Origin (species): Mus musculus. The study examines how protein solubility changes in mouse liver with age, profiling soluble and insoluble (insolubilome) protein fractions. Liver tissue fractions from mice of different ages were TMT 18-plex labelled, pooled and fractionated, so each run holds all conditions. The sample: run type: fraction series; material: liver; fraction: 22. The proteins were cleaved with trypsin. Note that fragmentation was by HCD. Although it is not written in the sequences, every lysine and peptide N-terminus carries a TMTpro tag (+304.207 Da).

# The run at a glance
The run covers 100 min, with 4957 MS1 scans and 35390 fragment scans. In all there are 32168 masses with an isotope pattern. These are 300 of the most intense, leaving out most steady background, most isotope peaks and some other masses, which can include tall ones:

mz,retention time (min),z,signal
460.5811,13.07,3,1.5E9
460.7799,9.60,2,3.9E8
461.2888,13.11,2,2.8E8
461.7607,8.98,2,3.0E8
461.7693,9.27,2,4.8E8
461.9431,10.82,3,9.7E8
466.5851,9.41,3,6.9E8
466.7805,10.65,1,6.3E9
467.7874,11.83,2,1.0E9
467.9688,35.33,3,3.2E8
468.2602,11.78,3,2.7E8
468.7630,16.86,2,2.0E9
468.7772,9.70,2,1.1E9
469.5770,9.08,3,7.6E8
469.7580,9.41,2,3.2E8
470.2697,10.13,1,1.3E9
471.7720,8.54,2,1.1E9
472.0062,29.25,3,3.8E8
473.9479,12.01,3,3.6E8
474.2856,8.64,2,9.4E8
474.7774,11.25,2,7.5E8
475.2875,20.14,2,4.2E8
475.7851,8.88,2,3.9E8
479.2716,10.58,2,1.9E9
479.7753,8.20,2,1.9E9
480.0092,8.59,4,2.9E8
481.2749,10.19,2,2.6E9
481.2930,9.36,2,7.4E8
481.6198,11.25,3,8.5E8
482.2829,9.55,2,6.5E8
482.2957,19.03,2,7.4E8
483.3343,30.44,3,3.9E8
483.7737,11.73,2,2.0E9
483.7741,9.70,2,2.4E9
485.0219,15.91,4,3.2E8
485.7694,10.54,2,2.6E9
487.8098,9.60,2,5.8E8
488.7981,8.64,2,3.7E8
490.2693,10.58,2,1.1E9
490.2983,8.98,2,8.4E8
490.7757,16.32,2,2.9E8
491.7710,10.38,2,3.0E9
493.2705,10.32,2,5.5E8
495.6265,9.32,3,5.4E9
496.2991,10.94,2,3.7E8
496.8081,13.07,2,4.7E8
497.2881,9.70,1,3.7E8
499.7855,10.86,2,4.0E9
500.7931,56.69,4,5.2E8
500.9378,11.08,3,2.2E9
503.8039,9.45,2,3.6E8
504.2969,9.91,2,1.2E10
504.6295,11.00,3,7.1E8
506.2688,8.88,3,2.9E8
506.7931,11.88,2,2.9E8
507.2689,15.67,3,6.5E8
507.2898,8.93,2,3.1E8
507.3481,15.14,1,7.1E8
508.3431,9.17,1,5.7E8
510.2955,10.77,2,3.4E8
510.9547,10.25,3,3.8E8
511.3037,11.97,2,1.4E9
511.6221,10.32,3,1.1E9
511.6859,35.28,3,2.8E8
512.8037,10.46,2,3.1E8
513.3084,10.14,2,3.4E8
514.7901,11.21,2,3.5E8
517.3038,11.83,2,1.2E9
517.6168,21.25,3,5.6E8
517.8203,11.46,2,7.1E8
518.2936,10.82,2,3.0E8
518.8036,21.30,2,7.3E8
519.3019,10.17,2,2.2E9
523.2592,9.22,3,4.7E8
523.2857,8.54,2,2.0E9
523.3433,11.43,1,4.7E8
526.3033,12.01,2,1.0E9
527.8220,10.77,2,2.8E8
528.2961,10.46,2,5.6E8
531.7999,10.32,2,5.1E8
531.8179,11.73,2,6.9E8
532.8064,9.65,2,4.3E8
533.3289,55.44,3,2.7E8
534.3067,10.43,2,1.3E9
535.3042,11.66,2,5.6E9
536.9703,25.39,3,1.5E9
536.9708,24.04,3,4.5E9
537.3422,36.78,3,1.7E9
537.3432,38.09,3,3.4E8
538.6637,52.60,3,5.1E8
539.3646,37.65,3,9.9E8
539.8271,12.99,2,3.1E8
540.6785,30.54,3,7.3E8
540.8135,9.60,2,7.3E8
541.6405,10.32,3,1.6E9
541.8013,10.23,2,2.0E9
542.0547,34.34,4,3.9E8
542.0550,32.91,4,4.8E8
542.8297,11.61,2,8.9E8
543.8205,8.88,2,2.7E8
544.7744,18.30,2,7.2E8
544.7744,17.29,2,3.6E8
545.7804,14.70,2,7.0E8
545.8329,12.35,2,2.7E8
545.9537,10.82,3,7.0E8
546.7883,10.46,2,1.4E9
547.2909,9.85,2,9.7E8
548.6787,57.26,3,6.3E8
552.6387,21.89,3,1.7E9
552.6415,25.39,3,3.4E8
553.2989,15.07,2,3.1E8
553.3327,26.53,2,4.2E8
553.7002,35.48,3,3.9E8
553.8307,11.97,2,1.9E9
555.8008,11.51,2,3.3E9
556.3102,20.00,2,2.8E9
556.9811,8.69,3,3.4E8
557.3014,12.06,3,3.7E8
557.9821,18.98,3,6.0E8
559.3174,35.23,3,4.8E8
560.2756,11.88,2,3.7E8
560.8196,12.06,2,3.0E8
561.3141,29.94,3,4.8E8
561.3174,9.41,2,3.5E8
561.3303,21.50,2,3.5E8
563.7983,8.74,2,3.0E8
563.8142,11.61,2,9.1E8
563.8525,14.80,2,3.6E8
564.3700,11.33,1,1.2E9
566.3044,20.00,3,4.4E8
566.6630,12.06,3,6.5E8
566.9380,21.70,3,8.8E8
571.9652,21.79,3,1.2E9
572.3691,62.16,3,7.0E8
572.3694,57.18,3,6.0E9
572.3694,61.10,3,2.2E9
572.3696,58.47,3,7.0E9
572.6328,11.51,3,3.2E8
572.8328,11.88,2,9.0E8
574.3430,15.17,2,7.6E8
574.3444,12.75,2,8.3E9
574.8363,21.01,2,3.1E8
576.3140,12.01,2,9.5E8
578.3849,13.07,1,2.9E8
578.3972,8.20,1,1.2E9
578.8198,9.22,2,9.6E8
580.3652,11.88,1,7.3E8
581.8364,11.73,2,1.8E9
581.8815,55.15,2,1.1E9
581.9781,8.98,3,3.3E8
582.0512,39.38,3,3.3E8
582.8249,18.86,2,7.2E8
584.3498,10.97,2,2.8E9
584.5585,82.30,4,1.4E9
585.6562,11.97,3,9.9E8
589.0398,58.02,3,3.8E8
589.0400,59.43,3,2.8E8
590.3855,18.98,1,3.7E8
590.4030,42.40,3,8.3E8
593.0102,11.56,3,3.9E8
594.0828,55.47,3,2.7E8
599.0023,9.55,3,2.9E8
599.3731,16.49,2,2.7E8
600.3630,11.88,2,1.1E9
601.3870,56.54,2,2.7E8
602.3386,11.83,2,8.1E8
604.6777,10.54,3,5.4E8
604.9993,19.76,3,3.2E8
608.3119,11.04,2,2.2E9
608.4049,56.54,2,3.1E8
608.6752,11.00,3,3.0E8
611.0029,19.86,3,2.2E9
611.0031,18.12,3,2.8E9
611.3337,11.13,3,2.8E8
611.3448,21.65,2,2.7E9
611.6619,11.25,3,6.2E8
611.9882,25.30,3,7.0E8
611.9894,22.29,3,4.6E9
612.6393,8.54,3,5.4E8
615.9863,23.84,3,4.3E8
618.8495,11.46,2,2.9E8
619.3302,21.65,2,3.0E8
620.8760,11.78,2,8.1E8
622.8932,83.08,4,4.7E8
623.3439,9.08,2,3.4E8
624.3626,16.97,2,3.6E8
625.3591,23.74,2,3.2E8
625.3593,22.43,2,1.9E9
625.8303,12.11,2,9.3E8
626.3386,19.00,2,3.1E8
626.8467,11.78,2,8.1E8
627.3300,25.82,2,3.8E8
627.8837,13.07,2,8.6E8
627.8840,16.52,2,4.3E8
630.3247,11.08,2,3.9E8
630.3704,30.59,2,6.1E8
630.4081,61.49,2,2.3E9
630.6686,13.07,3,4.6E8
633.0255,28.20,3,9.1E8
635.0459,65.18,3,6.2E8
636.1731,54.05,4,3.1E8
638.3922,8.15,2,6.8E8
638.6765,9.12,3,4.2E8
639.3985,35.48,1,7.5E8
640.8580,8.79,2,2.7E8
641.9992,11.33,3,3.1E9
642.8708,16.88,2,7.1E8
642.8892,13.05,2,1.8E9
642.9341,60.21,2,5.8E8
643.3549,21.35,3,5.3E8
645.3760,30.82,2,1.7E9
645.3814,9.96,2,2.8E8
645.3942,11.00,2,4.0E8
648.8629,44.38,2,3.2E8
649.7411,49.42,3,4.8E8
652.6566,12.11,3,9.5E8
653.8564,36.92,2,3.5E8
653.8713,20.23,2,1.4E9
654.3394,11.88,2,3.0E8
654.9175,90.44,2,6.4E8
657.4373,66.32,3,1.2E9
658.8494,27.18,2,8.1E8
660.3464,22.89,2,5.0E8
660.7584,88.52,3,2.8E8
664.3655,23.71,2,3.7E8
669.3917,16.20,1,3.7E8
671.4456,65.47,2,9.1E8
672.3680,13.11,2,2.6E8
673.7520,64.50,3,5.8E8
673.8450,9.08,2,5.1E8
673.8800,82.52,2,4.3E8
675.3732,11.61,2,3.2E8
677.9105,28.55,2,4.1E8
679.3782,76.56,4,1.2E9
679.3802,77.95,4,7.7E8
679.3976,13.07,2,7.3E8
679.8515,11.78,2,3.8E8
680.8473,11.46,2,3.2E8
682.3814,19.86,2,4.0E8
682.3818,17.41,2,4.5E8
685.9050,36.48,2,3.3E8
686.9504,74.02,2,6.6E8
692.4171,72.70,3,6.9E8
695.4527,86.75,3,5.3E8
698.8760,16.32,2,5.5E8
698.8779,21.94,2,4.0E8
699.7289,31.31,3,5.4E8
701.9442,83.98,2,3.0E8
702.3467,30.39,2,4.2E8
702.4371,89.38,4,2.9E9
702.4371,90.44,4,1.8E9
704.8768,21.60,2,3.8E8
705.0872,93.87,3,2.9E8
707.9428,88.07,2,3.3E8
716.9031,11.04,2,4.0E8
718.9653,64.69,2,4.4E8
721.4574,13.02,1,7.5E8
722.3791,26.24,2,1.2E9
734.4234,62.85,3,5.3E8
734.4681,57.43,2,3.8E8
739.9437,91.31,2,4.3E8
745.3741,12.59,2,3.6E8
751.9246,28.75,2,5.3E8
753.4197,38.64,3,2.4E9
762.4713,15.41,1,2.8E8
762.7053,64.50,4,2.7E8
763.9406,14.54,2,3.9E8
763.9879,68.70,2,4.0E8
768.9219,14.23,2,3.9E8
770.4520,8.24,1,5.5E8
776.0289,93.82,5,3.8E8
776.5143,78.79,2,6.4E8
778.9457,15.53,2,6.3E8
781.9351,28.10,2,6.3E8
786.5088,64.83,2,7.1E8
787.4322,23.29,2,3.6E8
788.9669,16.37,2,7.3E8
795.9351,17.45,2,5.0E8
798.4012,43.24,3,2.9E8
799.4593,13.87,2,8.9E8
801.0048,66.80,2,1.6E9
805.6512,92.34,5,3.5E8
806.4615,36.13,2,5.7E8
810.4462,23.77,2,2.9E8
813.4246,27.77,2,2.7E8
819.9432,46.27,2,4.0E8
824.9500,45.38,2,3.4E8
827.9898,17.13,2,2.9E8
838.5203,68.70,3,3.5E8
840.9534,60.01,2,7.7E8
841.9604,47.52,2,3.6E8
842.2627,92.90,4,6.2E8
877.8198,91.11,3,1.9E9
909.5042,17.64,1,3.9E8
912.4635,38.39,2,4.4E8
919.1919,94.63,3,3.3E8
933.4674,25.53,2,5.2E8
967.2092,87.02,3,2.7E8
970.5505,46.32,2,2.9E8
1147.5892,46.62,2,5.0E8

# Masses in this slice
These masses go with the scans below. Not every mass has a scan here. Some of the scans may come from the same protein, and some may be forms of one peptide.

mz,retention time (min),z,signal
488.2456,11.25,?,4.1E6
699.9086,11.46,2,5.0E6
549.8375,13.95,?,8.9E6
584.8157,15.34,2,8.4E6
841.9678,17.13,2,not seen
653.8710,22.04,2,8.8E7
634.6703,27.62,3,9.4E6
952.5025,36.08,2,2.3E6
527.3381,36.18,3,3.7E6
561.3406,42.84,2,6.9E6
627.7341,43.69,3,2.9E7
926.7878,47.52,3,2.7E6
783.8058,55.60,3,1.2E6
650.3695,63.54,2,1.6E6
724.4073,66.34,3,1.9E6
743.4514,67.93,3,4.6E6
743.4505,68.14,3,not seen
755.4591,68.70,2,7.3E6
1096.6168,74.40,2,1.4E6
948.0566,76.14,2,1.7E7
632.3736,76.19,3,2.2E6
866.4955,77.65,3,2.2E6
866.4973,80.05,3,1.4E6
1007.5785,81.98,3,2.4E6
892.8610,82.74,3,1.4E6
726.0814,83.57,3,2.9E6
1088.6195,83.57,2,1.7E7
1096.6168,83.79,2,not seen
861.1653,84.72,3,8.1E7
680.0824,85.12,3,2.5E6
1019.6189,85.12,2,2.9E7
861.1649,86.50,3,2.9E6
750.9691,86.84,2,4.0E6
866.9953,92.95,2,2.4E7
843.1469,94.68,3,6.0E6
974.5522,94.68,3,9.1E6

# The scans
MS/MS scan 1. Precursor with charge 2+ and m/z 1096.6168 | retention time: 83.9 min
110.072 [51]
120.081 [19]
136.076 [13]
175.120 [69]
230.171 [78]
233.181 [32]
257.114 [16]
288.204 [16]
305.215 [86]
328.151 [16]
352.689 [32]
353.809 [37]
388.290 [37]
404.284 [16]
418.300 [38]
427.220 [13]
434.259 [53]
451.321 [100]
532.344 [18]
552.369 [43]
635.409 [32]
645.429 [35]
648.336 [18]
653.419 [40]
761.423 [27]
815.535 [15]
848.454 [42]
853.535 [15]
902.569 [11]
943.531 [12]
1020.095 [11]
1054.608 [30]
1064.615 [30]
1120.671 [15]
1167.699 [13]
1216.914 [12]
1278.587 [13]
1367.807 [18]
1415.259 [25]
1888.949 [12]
Labelled peaks: 451.32: y1, 305.22: intact tag, 434.26: b1, 552.37: y2, 848.45: b5-CH4SO, 653.42: y3, 635.41: y3-H2O, 1054.61: y7, 1064.62: precursor-CH4SO²⁺, 761.42: b4-CH4SO, 648.34: b3-CH4SO, 1367.81: y10, 853.54: y5, 1167.70: y8
Best candidate: EMM(+15.99)LSIINSSITTK 0.70; or EM(+15.99)MLSIINSSITTK 0.30
The peaks do not settle the modification site.

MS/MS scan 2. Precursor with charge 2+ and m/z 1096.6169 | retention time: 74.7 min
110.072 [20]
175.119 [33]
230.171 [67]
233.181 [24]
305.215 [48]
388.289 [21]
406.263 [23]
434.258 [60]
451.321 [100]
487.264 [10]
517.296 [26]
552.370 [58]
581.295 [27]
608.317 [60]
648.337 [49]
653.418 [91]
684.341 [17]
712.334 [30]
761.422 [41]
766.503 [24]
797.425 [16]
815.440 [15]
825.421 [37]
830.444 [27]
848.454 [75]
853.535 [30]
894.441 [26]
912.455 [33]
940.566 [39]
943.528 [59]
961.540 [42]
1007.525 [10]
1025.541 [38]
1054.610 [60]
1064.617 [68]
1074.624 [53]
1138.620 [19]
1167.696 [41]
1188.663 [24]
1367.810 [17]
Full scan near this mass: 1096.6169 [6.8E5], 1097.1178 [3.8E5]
Labelled peaks: 451.32: y1, 653.42: y3, 848.45: b5-CH4SO, 1064.62: precursor-CH4SO²⁺, 1054.61: y7, 434.26: b1, 552.37: y2, 1074.62: b7-CH4SO, 648.34: b3-CH4SO, 305.22: intact tag, 961.54: b6-CH4SO, 1167.70: y8, 761.42: b4-CH4SO, 940.57: y6, 1025.54: b6, 825.42: b4, 912.46: b5, 853.54: y5, 712.33: b3, 581.30: b2, 894.44: b5-H2O, 517.30: b2-CH4SO, 766.50: y4, 1188.66: b8-CH4SO, 406.26: a1, 1138.62: b7, 684.34: a3, 1367.81: y10, 797.43: a4, 1007.53: b6-H2O
Best candidate: EM(+15.99)MLSIINSSITTK 0.98

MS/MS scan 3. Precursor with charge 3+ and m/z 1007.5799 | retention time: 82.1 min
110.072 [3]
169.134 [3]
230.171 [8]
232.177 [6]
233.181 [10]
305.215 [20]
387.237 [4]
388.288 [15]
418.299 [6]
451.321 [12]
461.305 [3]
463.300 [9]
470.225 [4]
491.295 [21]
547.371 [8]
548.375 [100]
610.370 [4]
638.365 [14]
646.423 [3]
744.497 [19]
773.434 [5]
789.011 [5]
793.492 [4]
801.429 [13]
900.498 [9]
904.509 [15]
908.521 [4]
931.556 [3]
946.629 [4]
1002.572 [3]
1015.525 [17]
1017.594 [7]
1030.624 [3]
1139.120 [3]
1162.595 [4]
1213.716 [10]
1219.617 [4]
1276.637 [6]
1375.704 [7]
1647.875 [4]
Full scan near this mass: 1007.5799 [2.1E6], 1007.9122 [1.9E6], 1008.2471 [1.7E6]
Labelled peaks: 548.38: y2, 491.30: b1, 305.22: intact tag, 744.50: y4, 1015.53: b5, 904.51: b10²⁺, 638.37: b2, 801.43: b3, 451.32: y1, 1213.72: y9, 463.30: a1, 900.50: b4, 1375.70: b9, 1017.59: y7, 1276.64: b8, 773.43: a3, 1162.60: b6, 610.37: a2, 1219.62: b7, 470.23: int(PVGSE), 1139.12: b15²⁺, 1002.57: b12²⁺, 646.42: int(GGVK)
Best candidate: WFYVDFGGVKPVGSEPVPK 0.99

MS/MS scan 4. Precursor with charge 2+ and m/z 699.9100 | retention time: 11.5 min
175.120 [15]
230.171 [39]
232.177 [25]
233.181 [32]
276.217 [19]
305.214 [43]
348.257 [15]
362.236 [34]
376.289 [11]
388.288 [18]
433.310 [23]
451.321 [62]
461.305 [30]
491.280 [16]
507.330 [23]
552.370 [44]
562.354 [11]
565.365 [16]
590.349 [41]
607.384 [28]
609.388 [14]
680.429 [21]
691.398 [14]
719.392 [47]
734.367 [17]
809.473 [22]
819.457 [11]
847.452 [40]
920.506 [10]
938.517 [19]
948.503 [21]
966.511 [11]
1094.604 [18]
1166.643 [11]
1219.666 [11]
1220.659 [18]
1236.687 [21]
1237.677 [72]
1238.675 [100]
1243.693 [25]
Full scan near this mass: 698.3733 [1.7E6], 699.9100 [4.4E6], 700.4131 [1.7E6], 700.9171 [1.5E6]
Labelled peaks: 451.32: y1, 719.39: b4, 552.37: y2, 305.21: intact tag, 590.35: b3, 847.45: b5, 362.24: b1, 461.31: b2, 433.31: a2, 809.47: y4, 680.43: y3, 948.50: b6, 938.52: y5, 691.40: precursor-NH3²⁺, 819.46: a5, 562.35: a3, 920.51: y5-H2O
Best candidate: GVEEQTK 0.99

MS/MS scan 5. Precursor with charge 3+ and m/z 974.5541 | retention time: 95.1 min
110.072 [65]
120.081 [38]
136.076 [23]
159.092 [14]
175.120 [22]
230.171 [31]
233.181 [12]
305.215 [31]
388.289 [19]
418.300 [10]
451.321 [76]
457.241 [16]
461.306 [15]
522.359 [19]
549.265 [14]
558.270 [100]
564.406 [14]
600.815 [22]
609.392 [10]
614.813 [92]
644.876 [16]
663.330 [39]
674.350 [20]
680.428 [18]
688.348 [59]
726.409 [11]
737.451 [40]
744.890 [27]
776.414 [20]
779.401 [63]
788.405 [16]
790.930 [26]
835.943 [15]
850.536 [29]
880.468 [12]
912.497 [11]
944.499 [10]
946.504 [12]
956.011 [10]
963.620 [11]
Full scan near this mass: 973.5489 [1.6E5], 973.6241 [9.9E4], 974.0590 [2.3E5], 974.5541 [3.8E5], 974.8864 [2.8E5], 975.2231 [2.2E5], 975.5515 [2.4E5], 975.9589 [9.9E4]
Labelled peaks: 558.27: b8²⁺, 614.81: b9²⁺, 451.32: y1, 110.07: imm. H, 779.40: b12-H2O²⁺, 688.35: b10²⁺, 737.45: y5, 663.33: b4, 120.08: imm. F, 305.22: intact tag, 850.54: y6, 744.89: b11²⁺, 776.41: b5, 522.36: y2, 680.43: y4, 788.41: b12²⁺, 457.24: b6²⁺, 835.94: b13-H2O²⁺, 549.27: b8-H2O²⁺, 880.47: b14²⁺, 963.62: y7, 944.50: b15²⁺
Best candidate: DGADIHSDLFISIAQAILGGTAK 0.99

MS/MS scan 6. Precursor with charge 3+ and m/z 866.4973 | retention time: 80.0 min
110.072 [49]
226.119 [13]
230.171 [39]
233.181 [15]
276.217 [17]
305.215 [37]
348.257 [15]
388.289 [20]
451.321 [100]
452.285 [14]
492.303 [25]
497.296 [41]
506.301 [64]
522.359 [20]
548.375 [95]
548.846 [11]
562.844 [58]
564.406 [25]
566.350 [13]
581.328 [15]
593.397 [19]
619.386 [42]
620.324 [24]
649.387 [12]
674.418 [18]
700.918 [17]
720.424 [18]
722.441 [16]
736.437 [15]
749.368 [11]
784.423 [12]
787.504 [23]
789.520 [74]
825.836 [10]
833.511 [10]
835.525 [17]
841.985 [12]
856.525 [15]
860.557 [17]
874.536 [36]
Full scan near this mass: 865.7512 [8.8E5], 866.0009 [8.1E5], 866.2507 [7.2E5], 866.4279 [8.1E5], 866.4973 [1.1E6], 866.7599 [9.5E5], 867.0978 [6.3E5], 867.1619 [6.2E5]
Labelled peaks: 451.32: y1, 506.30: b7²⁺, 562.84: b8²⁺, 110.07: imm. H, 619.39: b9²⁺, 497.30: b7-H2O²⁺, 305.22: intact tag, 874.54: b6, 787.50: b5, 720.42: y4-CH4SO, 674.42: b4, 700.92: b10²⁺, 856.53: b6-H2O, 736.44: b11²⁺, 348.26: a1, 566.35: y2, 841.99: b13-H2O²⁺, 784.42: y4, 649.39: y3-CH4SO, 833.51: y5-CH4SO
Best candidate: AQGLISHIIYAQTLAM(+15.99)DK 0.99

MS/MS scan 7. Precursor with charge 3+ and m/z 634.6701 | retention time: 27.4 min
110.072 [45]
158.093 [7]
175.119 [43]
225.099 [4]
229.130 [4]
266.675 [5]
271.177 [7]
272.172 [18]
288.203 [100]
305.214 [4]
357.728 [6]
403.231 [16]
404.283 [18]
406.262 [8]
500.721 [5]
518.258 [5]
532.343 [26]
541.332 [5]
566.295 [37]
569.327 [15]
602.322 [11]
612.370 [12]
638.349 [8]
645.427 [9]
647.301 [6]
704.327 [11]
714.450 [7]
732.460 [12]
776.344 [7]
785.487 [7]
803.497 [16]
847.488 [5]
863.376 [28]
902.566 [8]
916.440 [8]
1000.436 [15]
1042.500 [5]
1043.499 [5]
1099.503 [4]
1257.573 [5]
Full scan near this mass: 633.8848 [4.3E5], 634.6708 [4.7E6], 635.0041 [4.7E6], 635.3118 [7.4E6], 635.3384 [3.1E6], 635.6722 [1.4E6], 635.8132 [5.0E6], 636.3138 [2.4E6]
Labelled peaks: 110.07: imm. H, 175.12: y1, 863.38: y7, 532.34: b2, 404.28: b1, 403.23: y3, 803.50: b5, 1000.44: y8, 732.46: b4, 645.43: b3, 902.57: b6, 714.45: b4-H2O, 776.34: y6, 158.09: y1-NH3, 785.49: b5-H2O, 647.30: y5, 500.72: y8²⁺, 1257.57: y11, 518.26: y4, 225.10: int(HS), 305.21: intact tag, 1099.50: y9
Best candidate: VQISAVHSEEDIDR 0.95

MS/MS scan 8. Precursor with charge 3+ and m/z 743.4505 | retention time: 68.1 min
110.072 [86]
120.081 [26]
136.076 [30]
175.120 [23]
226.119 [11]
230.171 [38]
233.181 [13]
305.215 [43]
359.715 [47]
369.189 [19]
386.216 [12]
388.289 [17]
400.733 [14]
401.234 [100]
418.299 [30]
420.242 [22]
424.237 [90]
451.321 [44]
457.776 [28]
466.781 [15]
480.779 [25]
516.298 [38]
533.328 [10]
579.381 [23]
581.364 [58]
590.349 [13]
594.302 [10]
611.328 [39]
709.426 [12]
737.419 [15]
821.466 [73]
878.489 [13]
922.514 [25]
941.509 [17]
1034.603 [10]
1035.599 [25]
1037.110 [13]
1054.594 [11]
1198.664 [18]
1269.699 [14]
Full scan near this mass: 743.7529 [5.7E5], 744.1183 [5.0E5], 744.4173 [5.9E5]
Labelled peaks: 451.32: y1, 305.22: intact tag, 136.08: imm. Y, 120.08: imm. F, 579.38: y3, 420.24: b1, 941.51: b6, 737.42: b4, 590.35: b3, 709.43: a4, 1054.59: b7, 533.33: b2
Best candidate: DLGFFGIYKGAK 0.99

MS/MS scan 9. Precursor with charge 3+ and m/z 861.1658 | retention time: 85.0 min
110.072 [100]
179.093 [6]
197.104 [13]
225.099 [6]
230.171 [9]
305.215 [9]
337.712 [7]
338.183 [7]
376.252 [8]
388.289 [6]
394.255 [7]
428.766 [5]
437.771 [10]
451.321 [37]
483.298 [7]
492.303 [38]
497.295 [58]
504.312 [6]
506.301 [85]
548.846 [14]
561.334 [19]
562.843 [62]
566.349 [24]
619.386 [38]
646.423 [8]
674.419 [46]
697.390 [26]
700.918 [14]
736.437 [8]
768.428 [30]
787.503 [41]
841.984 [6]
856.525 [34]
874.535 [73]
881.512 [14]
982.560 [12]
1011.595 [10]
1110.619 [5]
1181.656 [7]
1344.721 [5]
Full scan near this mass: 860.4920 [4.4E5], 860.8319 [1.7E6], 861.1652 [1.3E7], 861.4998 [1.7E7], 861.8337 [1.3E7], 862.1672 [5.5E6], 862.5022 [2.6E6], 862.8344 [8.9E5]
Against scan 6, this peptide measures about 15.99 Da lighter. The peaks in common include scan 6's b6, b7²⁺, b8²⁺, b9²⁺, b10²⁺, b11²⁺, y1 and y2. Shifted by that mass: that scan's y4 to 768.43.
Labelled peaks: 110.07: imm. H, 506.30: b7²⁺, 874.54: b6, 562.84: b8²⁺, 497.30: b7-H2O²⁺, 674.42: b4, 787.50: b5, 619.39: b9²⁺, 451.32: y1, 856.53: b6-H2O, 768.43: y4, 697.39: y3, 566.35: y2, 561.33: b3, 881.51: y5, 700.92: b10²⁺, 197.10: int(SH-CO), 982.56: y6, 1011.60: b7, 305.22: intact tag, 646.42: a4, 736.44: b11²⁺, 376.25: b1, 338.18: int(ISH), 1181.66: y8, 225.10: int(SH), 504.31: b2, 841.98: b13-H2O²⁺, 1344.72: y9, 1110.62: y7
Best candidate: AQGLISHIIYAQTLAMDK 0.99

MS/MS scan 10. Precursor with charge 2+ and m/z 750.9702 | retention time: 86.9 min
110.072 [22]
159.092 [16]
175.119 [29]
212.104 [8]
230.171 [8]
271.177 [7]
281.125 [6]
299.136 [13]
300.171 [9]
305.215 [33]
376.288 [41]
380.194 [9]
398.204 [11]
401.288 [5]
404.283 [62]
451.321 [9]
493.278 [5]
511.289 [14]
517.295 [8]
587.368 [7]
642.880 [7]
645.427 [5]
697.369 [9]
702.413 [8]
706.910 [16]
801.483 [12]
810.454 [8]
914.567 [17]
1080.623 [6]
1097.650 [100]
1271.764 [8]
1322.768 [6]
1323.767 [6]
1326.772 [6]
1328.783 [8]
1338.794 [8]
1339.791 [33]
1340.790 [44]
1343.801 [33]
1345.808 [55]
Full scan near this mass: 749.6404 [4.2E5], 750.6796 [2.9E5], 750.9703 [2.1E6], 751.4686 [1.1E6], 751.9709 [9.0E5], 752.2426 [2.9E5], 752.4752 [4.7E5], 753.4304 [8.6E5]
Labelled peaks: 1097.65: y9, 404.28: b1, 376.29: a1, 305.22: intact tag, 175.12: y1, 914.57: b6, 159.09: imm. W, 511.29: int(PNSVL), 299.14: int(PNS), 801.48: b5, 398.20: int(PNSV), 697.37: int(PNSVLW), 300.17: int(LW), 212.10: int(PN), 702.41: b4, 587.37: y4, 271.18: y2-NH3, 281.13: int(PNS-H2O), 1080.62: y9-NH3, 401.29: y3
Best candidate: VPNSVLWLLR 0.99

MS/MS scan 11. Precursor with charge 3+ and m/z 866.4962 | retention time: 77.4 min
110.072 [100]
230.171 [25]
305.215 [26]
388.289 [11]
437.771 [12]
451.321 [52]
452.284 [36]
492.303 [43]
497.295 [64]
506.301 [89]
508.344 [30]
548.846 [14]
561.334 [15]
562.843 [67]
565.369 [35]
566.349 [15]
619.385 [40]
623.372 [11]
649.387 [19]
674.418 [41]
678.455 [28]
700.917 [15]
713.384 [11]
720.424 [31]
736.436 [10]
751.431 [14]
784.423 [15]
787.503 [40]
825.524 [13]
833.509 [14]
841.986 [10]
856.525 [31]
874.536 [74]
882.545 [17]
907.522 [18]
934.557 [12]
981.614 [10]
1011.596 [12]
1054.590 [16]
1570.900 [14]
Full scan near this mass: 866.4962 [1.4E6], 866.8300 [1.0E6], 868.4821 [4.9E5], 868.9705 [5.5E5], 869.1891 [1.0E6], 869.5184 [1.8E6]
Same precursor as scan 6, but 3 min earlier. The peaks in common include scan 6's b7²⁺, b8²⁺, b9²⁺, b10²⁺, b11²⁺, y1, y2 and y4.
Labelled peaks: 110.07: imm. H, 506.30: b7²⁺, 874.54: b6, 562.84: b8²⁺, 497.30: b7-H2O²⁺, 451.32: y1, 674.42: b4, 787.50: b5, 619.39: b9²⁺, 856.53: b6-H2O, 720.42: y4-CH4SO, 305.22: intact tag, 649.39: y3-CH4SO, 566.35: y2, 561.33: b3, 700.92: b10²⁺, 784.42: y4, 833.51: y5-CH4SO, 1011.60: b7, 934.56: y6-CH4SO, 713.38: y3, 736.44: b11²⁺, 841.99: b13-H2O²⁺
Best candidate: AQGLISHIIYAQTLAM(+15.99)DK 0.99
Likely also present: FLLFGVQDGK (2+), giving 508.34: y2, 565.37: b2, 623.37: y3, 678.46: b3, 751.43: y4, 825.52: b4, 882.55: b5, 907.52: y6, 981.61: b6, 1054.59: y7

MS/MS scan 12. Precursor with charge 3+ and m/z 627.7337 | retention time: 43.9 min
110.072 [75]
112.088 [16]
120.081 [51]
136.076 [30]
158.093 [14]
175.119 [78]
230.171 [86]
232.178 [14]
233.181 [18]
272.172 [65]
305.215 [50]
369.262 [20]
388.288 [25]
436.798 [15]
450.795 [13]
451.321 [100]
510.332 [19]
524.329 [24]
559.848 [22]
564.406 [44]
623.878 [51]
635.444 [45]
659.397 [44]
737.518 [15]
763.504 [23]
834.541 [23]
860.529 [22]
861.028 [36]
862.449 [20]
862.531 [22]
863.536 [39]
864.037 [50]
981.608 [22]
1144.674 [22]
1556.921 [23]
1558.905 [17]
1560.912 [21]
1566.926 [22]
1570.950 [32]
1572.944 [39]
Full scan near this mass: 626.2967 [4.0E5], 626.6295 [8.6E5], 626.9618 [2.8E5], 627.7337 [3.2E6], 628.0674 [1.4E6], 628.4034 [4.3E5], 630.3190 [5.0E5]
Labelled peaks: 451.32: y1, 623.88: b5²⁺, 120.08: imm. F, 305.22: intact tag, 635.44: y3, 659.40: b6²⁺, 564.41: y2, 136.08: imm. Y, 524.33: b3²⁺, 834.54: y5, 763.50: y4, 559.85: b4²⁺, 981.61: y6, 1144.67: y7, 369.26: b1²⁺, 737.52: b1, 450.80: b2²⁺
Best candidate: KYFAQALK 0.99

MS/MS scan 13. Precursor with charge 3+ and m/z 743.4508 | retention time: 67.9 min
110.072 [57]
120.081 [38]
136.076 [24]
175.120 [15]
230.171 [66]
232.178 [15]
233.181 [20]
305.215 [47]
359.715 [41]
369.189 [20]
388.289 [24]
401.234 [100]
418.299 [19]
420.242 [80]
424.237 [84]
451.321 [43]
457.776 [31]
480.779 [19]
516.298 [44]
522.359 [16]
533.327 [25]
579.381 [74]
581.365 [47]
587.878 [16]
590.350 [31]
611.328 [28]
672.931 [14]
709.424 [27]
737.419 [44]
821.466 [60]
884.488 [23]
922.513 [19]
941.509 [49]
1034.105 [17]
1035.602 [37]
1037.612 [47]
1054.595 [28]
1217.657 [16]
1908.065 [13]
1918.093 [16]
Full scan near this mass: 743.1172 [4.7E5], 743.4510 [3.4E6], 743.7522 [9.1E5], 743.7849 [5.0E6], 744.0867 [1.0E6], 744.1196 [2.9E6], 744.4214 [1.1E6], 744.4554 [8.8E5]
Same precursor as scan 8 and at about the same time. Shared peaks include that scan's b1, b2, b3, b4, b6, b7, y1 and y3.
Labelled peaks: 420.24: b1, 579.38: y3, 941.51: b6, 305.22: intact tag, 737.42: b4, 451.32: y1, 120.08: imm. F, 590.35: b3, 1054.60: b7, 709.42: a4, 533.33: b2, 136.08: imm. Y, 884.49: b5, 1217.66: b8, 522.36: y2, 587.88: y5²⁺, 672.93: y7²⁺
Best candidate: DLGFFGIYKGAK 0.99

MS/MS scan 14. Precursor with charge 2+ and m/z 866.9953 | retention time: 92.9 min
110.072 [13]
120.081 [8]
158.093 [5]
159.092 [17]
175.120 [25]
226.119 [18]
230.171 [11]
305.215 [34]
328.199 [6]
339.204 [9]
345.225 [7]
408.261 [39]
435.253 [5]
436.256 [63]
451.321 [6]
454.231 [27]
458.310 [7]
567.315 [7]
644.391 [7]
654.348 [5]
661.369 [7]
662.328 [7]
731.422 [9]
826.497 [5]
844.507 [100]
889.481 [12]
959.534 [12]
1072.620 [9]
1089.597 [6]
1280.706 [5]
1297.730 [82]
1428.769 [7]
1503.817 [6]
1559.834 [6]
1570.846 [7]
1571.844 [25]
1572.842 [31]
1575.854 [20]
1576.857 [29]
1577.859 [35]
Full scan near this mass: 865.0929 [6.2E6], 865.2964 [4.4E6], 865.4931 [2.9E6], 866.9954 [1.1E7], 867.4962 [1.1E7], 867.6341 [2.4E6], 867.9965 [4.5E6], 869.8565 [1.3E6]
Labelled peaks: 844.51: y7, 1297.73: y11, 436.26: b1, 408.26: a1, 305.22: intact tag, 454.23: int(PQLD), 175.12: y1, 226.12: int(PQ), 159.09: imm. W, 959.53: y8, 889.48: b5, 731.42: y6, 1072.62: y9, 339.20: int(PQL), 661.37: b3, 644.39: y5, 345.23: y3, 458.31: y4, 1428.77: b10-NH3, 567.32: int(PQLDL), 1089.60: b7, 328.20: y3-NH3, 654.35: int(PQLDLS), 158.09: y1-NH3, 826.50: y7-H2O, 1280.71: y11-NH3
Best candidate: MPQLDLSWLGLR 0.99

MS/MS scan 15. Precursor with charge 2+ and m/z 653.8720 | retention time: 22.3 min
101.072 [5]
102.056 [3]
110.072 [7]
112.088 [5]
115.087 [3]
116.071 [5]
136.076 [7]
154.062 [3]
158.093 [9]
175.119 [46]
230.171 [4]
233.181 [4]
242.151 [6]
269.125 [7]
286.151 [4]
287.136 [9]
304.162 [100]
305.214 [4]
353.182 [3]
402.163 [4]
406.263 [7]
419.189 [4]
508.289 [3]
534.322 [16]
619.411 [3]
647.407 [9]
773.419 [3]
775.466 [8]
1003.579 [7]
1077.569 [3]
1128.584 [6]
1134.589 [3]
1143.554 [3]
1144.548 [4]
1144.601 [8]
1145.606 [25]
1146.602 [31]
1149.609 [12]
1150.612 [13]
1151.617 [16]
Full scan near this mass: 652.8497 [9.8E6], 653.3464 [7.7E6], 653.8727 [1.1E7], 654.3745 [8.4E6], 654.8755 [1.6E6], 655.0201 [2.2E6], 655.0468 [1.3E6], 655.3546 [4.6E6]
Labelled peaks: 304.16: y2, 175.12: y1, 534.32: b2, 158.09: y1-NH3, 647.41: b3, 287.14: y2-NH3, 775.47: b4, 406.26: b1, 1003.58: b6, 242.15: int(QL), 112.09: imm. R-NH3, 101.07: imm. Q, 286.15: y2-H2O, 419.19: y3, 305.21: intact tag, 402.16: y3-NH3, 773.42: y6, 619.41: a3, 102.06: imm. E
Best candidate: TQLQLDER 0.99

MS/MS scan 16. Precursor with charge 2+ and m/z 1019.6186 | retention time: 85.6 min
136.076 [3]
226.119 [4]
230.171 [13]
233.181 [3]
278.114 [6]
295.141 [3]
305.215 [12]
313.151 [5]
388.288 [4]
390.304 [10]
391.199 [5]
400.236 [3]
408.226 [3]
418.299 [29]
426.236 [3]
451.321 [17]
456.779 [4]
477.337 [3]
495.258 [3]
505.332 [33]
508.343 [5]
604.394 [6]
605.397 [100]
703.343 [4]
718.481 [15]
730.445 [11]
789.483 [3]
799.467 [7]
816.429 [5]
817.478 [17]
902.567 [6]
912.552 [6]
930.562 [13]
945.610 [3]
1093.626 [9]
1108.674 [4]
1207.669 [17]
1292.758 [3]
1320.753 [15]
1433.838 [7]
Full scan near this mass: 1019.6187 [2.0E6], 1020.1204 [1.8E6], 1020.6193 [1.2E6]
Labelled peaks: 605.40: y3, 505.33: b2, 418.30: b1, 817.48: b5, 1207.67: b8, 451.32: y1, 1320.75: b9, 718.48: y4, 930.56: b6, 305.22: intact tag, 730.45: b4, 390.30: a1, 1093.63: b7, 799.47: b5-H2O, 1433.84: b10, 912.55: b6-H2O, 902.57: a6, 278.11: int(YN), 508.34: y2, 313.15: int(SPQ), 391.20: int(IYN), 226.12: int(PQ), 703.34: int(PQSIYN), 1108.67: y7, 789.48: a5, 945.61: y6, 136.08: imm. Y, 477.34: a2, 1292.76: a9, 426.24: int(PQSI), 295.14: int(SPQ-H2O)
Best candidate: LSPQSIYNLLPGK 0.99

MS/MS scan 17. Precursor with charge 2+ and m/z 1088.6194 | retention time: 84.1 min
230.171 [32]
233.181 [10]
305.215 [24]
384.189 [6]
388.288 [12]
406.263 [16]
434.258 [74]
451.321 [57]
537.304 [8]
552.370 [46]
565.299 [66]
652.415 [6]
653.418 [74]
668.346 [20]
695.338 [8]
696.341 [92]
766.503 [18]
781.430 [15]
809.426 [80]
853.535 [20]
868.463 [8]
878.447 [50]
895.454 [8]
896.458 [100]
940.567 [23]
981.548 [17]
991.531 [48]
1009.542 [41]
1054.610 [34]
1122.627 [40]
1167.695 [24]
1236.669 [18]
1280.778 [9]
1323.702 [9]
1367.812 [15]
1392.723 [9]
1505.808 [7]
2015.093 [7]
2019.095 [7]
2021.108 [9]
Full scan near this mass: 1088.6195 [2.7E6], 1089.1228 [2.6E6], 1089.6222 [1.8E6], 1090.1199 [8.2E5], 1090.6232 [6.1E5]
Relative to scan 2, the neutral mass is about 15.99 Da lighter. The peaks in common include scan 2's y2, y3, y4, y5, y6, y7, y8 and y10. Moved by the same mass: that scan's b2 to 565.30, b3 to 696.34, b4 to 809.43, b5 to 896.46, b6 to 1009.54.
Labelled peaks: 896.46: b5, 696.34: b3, 809.43: b4, 653.42: y3, 434.26: b1, 565.30: b2, 451.32: y1, 878.45: b5-H2O, 991.53: b6-H2O, 552.37: y2, 1009.54: b6, 1122.63: b7, 1054.61: y7, 1167.70: y8, 305.22: intact tag, 940.57: y6, 853.54: y5, 668.35: a3, 766.50: y4, 1236.67: b8, 981.55: a6, 406.26: a1, 781.43: a4, 1367.81: y10, 1280.78: y9, 1323.70: b9, 1392.72: b10-H2O, 868.46: a5, 537.30: a2, 1505.81: b11-H2O
Best candidate: EMMLSIINSSITTK 0.99

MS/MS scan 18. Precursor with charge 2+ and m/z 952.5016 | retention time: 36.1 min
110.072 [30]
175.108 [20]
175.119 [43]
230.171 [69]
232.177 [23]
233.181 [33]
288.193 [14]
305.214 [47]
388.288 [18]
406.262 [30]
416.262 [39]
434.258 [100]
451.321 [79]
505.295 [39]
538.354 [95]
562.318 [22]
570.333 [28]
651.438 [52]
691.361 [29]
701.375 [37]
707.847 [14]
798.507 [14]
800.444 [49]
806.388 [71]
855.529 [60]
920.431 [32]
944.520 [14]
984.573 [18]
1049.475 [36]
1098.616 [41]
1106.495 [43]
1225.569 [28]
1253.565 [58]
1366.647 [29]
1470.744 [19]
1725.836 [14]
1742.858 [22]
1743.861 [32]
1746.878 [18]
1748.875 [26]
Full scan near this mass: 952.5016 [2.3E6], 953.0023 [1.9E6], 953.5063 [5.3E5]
Labelled peaks: 434.26: b1, 538.35: y2, 451.32: y1, 806.39: b5, 855.53: y5, 1253.57: b9, 651.44: y3, 305.21: intact tag, 1106.50: b8, 1098.62: y7, 505.30: b2, 1049.48: b7, 920.43: b6, 406.26: a1, 1366.65: b10, 691.36: b4, 1225.57: a9, 562.32: b3, 1470.74: y11, 984.57: y6, 798.51: y4
Best candidate: EAGEDNEGFLSK 0.99

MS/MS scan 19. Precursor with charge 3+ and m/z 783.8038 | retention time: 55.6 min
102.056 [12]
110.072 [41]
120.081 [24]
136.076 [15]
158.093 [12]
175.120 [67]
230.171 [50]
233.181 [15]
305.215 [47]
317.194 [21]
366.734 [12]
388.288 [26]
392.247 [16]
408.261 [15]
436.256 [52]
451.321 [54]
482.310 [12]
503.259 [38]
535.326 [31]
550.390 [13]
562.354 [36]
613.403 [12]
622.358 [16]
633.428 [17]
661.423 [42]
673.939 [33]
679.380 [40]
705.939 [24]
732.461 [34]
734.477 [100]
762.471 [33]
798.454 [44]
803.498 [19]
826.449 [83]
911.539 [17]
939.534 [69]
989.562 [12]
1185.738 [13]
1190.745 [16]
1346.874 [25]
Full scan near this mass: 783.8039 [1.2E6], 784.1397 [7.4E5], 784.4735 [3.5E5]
Labelled peaks: 734.48: y4, 826.45: b5, 939.53: b6, 451.32: y1, 436.26: b1, 305.22: intact tag, 798.45: a5, 679.38: b4, 673.94: y7-CH4SO²⁺, 762.47: precursor-CH4SO³⁺, 535.33: b2, 1346.87: y7-CH4SO, 120.08: imm. F, 705.94: y7²⁺, 911.54: a6, 622.36: b3, 408.26: a1, 550.39: y2
Best candidate: MVSGFIPM(+15.99)KPSVK 0.99

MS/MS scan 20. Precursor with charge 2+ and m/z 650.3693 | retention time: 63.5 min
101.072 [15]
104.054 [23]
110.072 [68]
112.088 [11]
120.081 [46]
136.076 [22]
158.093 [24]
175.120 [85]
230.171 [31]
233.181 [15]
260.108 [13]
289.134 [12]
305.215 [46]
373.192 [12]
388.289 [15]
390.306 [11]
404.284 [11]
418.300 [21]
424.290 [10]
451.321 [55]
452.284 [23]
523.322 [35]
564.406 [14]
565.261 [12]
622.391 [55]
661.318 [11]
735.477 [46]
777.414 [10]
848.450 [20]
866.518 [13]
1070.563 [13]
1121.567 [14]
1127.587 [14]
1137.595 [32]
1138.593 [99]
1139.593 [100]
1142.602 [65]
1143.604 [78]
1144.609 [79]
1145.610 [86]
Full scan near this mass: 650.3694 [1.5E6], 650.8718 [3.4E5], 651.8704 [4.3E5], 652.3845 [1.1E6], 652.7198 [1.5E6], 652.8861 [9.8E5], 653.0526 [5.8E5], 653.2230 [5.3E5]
Labelled peaks: 175.12: y1, 622.39: b3, 735.48: b4, 305.22: intact tag, 120.08: imm. F, 523.32: b2, 158.09: y1-NH3, 104.05: imm. M, 452.28: b1, 848.45: y7, 101.07: imm. Q, 866.52: b5, 289.13: y2-NH3, 565.26: y4, 373.19: int(LMQ), 112.09: imm. R-NH3, 661.32: y5-NH3, 777.41: y6, 424.29: a1
Best candidate: FAVLMQMR 0.99

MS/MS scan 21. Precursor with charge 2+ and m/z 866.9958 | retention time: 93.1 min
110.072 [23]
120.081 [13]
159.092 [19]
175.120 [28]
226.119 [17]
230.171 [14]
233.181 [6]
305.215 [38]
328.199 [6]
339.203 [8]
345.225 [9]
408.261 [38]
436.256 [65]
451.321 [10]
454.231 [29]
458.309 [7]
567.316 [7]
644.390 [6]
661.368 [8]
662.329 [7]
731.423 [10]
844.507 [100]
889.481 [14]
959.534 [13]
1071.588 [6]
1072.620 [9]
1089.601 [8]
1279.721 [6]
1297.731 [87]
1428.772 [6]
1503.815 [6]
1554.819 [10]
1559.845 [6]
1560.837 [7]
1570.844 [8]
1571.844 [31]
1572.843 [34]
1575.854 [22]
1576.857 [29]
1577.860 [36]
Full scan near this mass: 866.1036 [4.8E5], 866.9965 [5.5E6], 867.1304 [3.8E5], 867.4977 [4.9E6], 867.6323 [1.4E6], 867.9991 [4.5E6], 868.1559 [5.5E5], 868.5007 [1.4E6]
Same precursor as scan 14 and at about the same time. Recurring here: that scan's y3, y4, y5, y6, y7, y8, y9 and y11.
Labelled peaks: 844.51: y7, 1297.73: y11, 436.26: b1, 408.26: a1, 305.22: intact tag, 454.23: int(PQLD), 175.12: y1, 159.09: imm. W, 226.12: int(PQ), 889.48: b5, 959.53: y8, 731.42: y6, 345.23: y3, 1072.62: y9, 661.37: b3, 1089.60: b7, 339.20: int(PQL), 458.31: y4, 567.32: int(PQLDL), 1071.59: b7-H2O, 644.39: y5, 1279.72: y11-H2O, 328.20: y3-NH3
Best candidate: MPQLDLSWLGLR 0.99

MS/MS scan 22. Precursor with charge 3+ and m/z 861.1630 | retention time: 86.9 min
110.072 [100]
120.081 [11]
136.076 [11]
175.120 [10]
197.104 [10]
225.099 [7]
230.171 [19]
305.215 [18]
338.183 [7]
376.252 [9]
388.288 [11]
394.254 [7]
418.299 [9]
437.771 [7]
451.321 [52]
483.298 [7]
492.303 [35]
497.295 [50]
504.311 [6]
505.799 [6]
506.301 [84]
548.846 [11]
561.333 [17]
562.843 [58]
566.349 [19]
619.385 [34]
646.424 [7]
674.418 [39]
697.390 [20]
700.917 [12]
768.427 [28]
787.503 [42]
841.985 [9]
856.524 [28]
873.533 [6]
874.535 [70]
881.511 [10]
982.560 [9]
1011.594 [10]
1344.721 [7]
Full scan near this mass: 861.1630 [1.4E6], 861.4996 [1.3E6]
The same precursor as scan 9, but 2 min later. Shared peaks include that scan's b10²⁺, y1, y2, y3, y4, y5, y6 and y9.
Labelled peaks: 110.07: imm. H, 506.30: b7²⁺, 874.54: b6, 562.84: b8²⁺, 451.32: y1, 497.30: b7-H2O²⁺, 787.50: b5, 674.42: b4, 619.39: b9²⁺, 856.52: b6-H2O, 768.43: y4, 697.39: y3, 566.35: y2, 305.22: intact tag, 561.33: b3, 700.92: b10²⁺, 136.08: imm. Y, 1011.59: b7, 881.51: y5, 197.10: int(SH-CO), 841.99: b13-H2O²⁺, 982.56: y6, 376.25: b1, 1344.72: y9, 225.10: int(SH), 646.42: a4, 338.18: int(ISH), 504.31: b2
Best candidate: AQGLISHIIYAQTLAMDK 0.99

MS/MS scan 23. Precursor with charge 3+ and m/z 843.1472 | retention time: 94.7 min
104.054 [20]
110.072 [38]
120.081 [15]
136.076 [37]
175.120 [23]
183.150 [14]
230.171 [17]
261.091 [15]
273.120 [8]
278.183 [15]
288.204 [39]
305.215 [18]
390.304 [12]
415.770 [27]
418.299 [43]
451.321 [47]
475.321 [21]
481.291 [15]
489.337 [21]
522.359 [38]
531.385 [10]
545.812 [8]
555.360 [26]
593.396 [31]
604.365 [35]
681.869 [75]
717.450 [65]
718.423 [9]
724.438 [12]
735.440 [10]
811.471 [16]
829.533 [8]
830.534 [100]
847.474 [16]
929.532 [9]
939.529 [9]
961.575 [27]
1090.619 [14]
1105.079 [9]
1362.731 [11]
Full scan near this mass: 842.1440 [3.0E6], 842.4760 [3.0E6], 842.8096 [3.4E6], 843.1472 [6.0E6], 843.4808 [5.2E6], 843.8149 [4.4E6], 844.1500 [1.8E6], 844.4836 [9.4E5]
Labelled peaks: 830.53: b5, 717.45: b4, 451.32: y1, 522.36: y2, 604.37: b3, 593.40: y3, 961.58: b6, 489.34: b2, 104.05: imm. M, 305.22: intact tag, 811.47: y5, 261.09: int(ME), 1090.62: b7, 724.44: y4, 1362.73: b10, 939.53: y6, 273.12: int(SNA)
Best candidate: ALDLLMESNAIIQSMAAK 0.98

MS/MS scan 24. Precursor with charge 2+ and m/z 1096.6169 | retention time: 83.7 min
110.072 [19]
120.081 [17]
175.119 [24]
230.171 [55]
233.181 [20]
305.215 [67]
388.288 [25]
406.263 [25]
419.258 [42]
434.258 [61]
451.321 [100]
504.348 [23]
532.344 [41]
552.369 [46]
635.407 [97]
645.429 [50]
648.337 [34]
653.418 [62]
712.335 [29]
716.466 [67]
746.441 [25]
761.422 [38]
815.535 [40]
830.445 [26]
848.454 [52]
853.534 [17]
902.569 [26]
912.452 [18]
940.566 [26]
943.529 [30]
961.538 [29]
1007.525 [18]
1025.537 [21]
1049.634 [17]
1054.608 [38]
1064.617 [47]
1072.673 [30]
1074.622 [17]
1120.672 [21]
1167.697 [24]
The same precursor as scan 2, but 9 min later. A modification may sit on another residue here, which would move the fragments between the two sites. The peaks in common include scan 2's b6, y1, y2, y3, y5, y6, y7 and y8.
Labelled peaks: 451.32: y1, 635.41: y3-H2O, 305.22: intact tag, 653.42: y3, 434.26: b1, 848.45: b5-CH4SO, 1064.62: precursor-CH4SO²⁺, 552.37: y2, 761.42: b4-CH4SO, 1054.61: y7, 648.34: b3-CH4SO, 961.54: b6-CH4SO, 712.34: b3, 940.57: y6, 406.26: a1, 1167.70: y8, 1025.54: b6, 1007.53: b6-H2O, 912.45: b5, 1074.62: b7-CH4SO, 853.53: y5
Best candidate: EMM(+15.99)LSIINSSITTK 0.80; or EM(+15.99)MLSIINSSITTK 0.20
The peaks do not settle the modification site.

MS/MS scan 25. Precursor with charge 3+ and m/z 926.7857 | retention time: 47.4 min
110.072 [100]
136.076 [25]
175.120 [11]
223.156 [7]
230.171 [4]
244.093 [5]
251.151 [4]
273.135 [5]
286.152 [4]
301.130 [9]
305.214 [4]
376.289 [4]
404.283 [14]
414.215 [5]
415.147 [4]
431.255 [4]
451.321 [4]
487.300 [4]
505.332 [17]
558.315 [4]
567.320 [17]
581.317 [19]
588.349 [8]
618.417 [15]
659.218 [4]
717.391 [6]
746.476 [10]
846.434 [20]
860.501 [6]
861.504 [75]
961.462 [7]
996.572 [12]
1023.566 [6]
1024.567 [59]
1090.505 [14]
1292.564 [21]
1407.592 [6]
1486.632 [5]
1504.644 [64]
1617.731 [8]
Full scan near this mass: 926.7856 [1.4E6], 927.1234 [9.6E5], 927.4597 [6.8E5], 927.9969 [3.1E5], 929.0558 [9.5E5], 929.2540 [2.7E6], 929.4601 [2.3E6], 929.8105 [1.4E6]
Labelled peaks: 110.07: imm. H, 861.50: b5, 1504.64: y13, 1024.57: b6, 136.08: imm. Y, 1292.56: y11, 846.43: y7, 581.32: b7²⁺, 505.33: b2, 618.42: b3, 404.28: b1, 1090.51: y9, 996.57: a6, 175.12: y1, 746.48: b4, 301.13: int(YH), 1617.73: y14, 588.35: y5, 223.16: int(HL-CO), 961.46: y8, 717.39: y6, 1407.59: y12, 244.09: int(QD), 1486.63: y13-H2O, 273.14: int(YH-CO), 414.22: int(YHL), 659.22: int(PDSDED), 251.15: int(HL), 305.21: intact tag, 415.15: int(PDSD), 376.29: a1, 286.15: y2-NH3, 487.30: y4
Best candidate: VTLQDYHLPDSDEDEETAIQR 0.99

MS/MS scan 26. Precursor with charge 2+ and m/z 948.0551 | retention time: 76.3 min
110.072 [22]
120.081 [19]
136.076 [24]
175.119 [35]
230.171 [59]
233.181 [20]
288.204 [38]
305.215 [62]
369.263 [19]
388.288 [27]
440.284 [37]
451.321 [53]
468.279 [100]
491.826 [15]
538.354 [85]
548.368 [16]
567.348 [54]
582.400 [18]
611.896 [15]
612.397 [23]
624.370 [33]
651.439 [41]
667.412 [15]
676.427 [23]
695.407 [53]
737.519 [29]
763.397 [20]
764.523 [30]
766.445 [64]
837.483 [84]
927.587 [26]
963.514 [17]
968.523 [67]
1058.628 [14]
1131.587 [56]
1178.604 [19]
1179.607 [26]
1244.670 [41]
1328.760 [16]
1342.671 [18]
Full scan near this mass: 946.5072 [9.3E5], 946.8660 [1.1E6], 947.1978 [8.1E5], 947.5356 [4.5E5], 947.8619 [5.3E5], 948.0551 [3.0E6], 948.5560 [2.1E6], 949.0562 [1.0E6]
Labelled peaks: 468.28: b1, 538.35: y2, 837.48: b6, 968.52: b7, 766.45: b5, 305.22: intact tag, 1131.59: b8, 567.35: b2, 695.41: b4, 451.32: y1, 1244.67: b9, 651.44: y3, 440.28: a1, 624.37: b3, 764.52: y4, 927.59: y5, 136.08: imm. Y, 1328.76: y10, 667.41: a4, 1058.63: y6
Best candidate: YVGAAAMYLISK 0.99

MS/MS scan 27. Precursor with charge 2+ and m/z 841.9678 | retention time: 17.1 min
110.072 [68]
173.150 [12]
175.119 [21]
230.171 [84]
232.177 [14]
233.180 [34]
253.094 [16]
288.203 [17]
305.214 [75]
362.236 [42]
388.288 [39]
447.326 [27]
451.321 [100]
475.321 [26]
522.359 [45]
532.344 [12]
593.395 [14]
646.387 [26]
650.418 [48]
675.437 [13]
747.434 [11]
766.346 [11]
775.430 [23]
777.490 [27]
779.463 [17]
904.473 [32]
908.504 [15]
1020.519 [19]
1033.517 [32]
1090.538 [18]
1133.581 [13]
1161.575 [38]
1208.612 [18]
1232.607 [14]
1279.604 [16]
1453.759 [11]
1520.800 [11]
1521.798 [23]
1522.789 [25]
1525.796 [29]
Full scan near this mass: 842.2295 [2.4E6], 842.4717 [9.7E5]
Labelled peaks: 451.32: y1, 305.21: intact tag, 650.42: y4, 522.36: y2, 362.24: b1, 1161.58: b9, 904.47: b6, 1033.52: b7, 447.33: a2, 475.32: b2, 646.39: b4, 775.43: b5, 1020.52: y7-NH3, 1090.54: b8, 1208.61: y9, 779.46: y5, 908.50: y6, 1232.61: b10, 593.40: y3, 1133.58: y8-H2O, 532.34: b3, 747.43: a5
Best candidate: GIGNEEEGAAK 0.99

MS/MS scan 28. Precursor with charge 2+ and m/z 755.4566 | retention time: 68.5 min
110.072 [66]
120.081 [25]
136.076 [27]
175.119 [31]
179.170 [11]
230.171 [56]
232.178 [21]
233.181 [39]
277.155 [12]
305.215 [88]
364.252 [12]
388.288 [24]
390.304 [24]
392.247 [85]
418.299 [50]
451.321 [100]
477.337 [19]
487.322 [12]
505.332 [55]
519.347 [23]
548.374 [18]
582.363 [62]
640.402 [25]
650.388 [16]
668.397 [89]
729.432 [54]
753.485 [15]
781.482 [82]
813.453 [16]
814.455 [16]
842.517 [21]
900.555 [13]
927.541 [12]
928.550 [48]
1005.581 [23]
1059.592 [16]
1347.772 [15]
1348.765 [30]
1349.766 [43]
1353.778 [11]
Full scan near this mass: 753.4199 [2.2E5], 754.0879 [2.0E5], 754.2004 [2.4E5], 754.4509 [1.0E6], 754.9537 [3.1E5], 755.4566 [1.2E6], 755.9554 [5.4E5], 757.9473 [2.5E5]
Labelled peaks: 451.32: y1, 668.40: b3, 305.22: intact tag, 392.25: b1, 781.48: b4, 582.36: y2, 505.33: b2, 729.43: y3, 928.55: b5, 136.08: imm. Y, 640.40: a3, 120.08: imm. F, 1005.58: y5, 842.52: y4, 477.34: a2, 650.39: b3-H2O, 1059.59: b6, 753.49: a4, 900.56: a5, 277.16: int(IY), 487.32: b2-H2O, 364.25: a1
Best candidate: SIYLFMK 0.99

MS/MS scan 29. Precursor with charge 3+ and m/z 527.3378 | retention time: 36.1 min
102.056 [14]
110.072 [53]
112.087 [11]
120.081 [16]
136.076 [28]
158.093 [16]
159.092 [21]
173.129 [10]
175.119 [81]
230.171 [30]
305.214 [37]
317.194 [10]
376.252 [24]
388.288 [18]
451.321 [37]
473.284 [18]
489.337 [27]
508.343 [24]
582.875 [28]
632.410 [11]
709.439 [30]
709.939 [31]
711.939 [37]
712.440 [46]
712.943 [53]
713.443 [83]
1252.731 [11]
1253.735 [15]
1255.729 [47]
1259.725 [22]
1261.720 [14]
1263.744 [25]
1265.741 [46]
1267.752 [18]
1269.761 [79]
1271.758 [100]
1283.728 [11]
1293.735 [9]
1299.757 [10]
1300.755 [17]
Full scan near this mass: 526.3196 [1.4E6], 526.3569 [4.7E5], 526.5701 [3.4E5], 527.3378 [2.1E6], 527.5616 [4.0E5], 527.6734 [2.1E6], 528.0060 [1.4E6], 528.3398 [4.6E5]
Labelled peaks: 175.12: y1, 305.21: intact tag, 582.88: b5²⁺, 489.34: b2, 376.25: b1, 159.09: imm. W, 473.28: y5, 158.09: y1-NH3, 112.09: imm. R-NH3, 632.41: b6²⁺, 317.19: y3
Best candidate: ALWKGVAAR 0.99

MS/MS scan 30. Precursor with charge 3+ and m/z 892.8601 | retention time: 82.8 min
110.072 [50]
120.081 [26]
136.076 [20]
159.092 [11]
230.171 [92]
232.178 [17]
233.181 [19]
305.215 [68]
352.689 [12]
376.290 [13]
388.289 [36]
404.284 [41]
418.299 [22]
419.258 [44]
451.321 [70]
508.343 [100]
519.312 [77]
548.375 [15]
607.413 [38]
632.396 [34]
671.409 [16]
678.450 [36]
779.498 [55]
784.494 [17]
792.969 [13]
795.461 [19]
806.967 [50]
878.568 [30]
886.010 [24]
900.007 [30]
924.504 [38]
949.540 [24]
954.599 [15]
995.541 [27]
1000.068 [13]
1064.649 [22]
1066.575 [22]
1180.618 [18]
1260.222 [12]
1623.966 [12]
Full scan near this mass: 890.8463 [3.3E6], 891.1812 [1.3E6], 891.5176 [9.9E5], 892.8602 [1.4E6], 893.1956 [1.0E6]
Labelled peaks: 508.34: y2, 519.31: b2, 451.32: y1, 305.22: intact tag, 779.50: y5, 806.97: b9²⁺, 404.28: b1, 924.50: b5, 607.41: y3, 678.45: y4, 632.40: b3, 900.01: b10²⁺, 878.57: y6, 995.54: b6, 949.54: b11²⁺, 1066.58: b7, 1064.65: y7, 136.08: imm. Y, 795.46: b4, 1180.62: b8, 376.29: a1, 1000.07: b12²⁺, 159.09: imm. W
Best candidate: VDLYEAANKWVTAVGK 0.99

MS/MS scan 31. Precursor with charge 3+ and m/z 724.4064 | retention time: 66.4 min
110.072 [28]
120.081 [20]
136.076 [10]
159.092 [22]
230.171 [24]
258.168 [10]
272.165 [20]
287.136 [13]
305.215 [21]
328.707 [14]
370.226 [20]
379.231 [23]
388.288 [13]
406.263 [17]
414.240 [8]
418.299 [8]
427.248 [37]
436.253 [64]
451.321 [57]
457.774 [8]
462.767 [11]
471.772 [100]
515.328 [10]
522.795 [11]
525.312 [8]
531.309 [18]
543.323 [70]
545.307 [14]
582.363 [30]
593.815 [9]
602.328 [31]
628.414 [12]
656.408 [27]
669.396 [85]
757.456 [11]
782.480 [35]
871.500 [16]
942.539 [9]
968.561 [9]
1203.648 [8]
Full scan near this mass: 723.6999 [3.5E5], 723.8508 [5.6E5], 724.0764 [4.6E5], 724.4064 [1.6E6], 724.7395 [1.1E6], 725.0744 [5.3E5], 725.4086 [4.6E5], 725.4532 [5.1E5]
Labelled peaks: 471.77: b6²⁺, 669.40: y3, 543.32: b2, 436.25: b5²⁺, 451.32: y1, 427.25: b5-H2O²⁺, 782.48: y4, 602.33: b8²⁺, 582.36: y2, 110.07: imm. H, 656.41: b3, 379.23: b4²⁺, 159.09: imm. W, 305.22: intact tag, 120.08: imm. F, 370.23: b4-H2O²⁺, 272.17: b2²⁺, 406.26: b1, 871.50: b5, 328.71: b3²⁺, 545.31: b7²⁺, 287.14: int(TNA), 628.41: a3, 462.77: b6-H2O²⁺, 757.46: b4, 515.33: a2, 968.56: y5, 942.54: b6, 593.82: b8-NH3²⁺, 525.31: b2-H2O, 1203.65: b8
Best candidate: THITNAFNWLSMK 0.99

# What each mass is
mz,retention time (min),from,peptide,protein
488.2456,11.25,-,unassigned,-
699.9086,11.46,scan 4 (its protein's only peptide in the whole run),GVEEQTK,Wwp2 (rests on one peptide)
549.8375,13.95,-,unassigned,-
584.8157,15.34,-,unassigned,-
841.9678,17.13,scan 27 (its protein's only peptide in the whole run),GIGNEEEGAAK,Iigp1 (rests on one peptide)
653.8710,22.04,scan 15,TQLQLDER,Slc25a1
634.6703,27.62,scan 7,VQISAVHSEEDIDR,Gcat
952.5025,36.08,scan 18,EAGEDNEGFLSK,Dnaja3
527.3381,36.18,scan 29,ALWKGVAAR,Slc25a13
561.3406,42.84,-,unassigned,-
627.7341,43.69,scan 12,KYFAQALK,Emc2
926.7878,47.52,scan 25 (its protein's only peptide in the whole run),VTLQDYHLPDSDEDEETAIQR,Zfyve19 (rests on one peptide)
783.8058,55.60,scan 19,MVSGFIPM(+15.99)KPSVK,Pzp
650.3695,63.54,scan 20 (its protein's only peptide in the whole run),FAVLMQMR,Nudt16 (rests on one peptide)
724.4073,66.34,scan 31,THITNAFNWLSMK,Pzp
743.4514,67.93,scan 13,DLGFFGIYKGAK,Slc25a13
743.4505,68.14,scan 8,DLGFFGIYKGAK,Slc25a13
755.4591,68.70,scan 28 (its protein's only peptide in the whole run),SIYLFMK,Apool (rests on one peptide)
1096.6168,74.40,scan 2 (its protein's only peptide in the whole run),EM(+15.99)MLSIINSSITTK,Cct3 (rests on one peptide)
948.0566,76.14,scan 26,YVGAAAMYLISK,Ptges2
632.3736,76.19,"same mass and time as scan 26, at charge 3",YVGAAAMYLISK,Ptges2
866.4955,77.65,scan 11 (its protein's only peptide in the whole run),AQGLISHIIYAQTLAM(+15.99)DK,Gm4952 (rests on one peptide)
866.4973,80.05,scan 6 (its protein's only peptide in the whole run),AQGLISHIIYAQTLAM(+15.99)DK,Gm4952 (rests on one peptide)
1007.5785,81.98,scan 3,WFYVDFGGVKPVGSEPVPK,Slc25a13
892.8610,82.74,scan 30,VDLYEAANKWVTAVGK,Ptges2
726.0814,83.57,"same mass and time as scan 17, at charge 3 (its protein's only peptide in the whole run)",EMMLSIINSSITTK,Cct3 (rests on one peptide)
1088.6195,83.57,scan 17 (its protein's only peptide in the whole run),EMMLSIINSSITTK,Cct3 (rests on one peptide)
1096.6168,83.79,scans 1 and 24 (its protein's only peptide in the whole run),EMM(+15.99)LSIINSSITTK (site uncertain),Cct3 (rests on one peptide)
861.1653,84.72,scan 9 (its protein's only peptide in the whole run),AQGLISHIIYAQTLAMDK,Gm4952 (rests on one peptide)
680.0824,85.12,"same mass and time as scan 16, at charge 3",LSPQSIYNLLPGK,Pzp
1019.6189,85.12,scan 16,LSPQSIYNLLPGK,Pzp
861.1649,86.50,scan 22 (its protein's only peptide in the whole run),AQGLISHIIYAQTLAMDK,Gm4952 (rests on one peptide)
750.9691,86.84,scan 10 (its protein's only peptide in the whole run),VPNSVLWLLR,Ogt (rests on one peptide)
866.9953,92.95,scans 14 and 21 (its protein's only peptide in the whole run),MPQLDLSWLGLR,Cyp4f15 (rests on one peptide)
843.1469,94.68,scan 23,ALDLLMESNAIIQSMAAK,Gcat
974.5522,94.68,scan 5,DGADIHSDLFISIAQAILGGTAK,Dnaja3

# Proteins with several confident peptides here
- Scans 3, 8, 13 and 29: 3 peptides of Electrogenic aspartate/glutamate antiporter SLC25A13, mitochondrial (Slc25a13, Q9QXX4). These scans cover residues 477-488, 578-586 and 607-625 of its 676 residues.
- Scans 5 and 18: 2 peptides of DnaJ homolog subfamily A member 3, mitochondrial (Dnaja3, Q99M87). These scans cover residues 342-364 and 462-473 of its 480 residues.
- Scans 7 and 23: 2 peptides of 2-amino-3-ketobutyrate coenzyme A ligase, mitochondrial (Gcat, O88986). These scans cover residues 306-323 and 387-400 of its 416 residues.
- Scans 16, 19 and 31: 3 peptides of Pregnancy zone protein (Pzp, Q61838). These scans cover residues 612-624, 1074-1086 and 1404-1416 of its 1495 residues.
- Scans 26 and 30: 2 peptides of Prostaglandin E synthase 2 (Ptges2, Q8BWM0). These scans cover residues 279-290 and 304-319 of its 384 residues.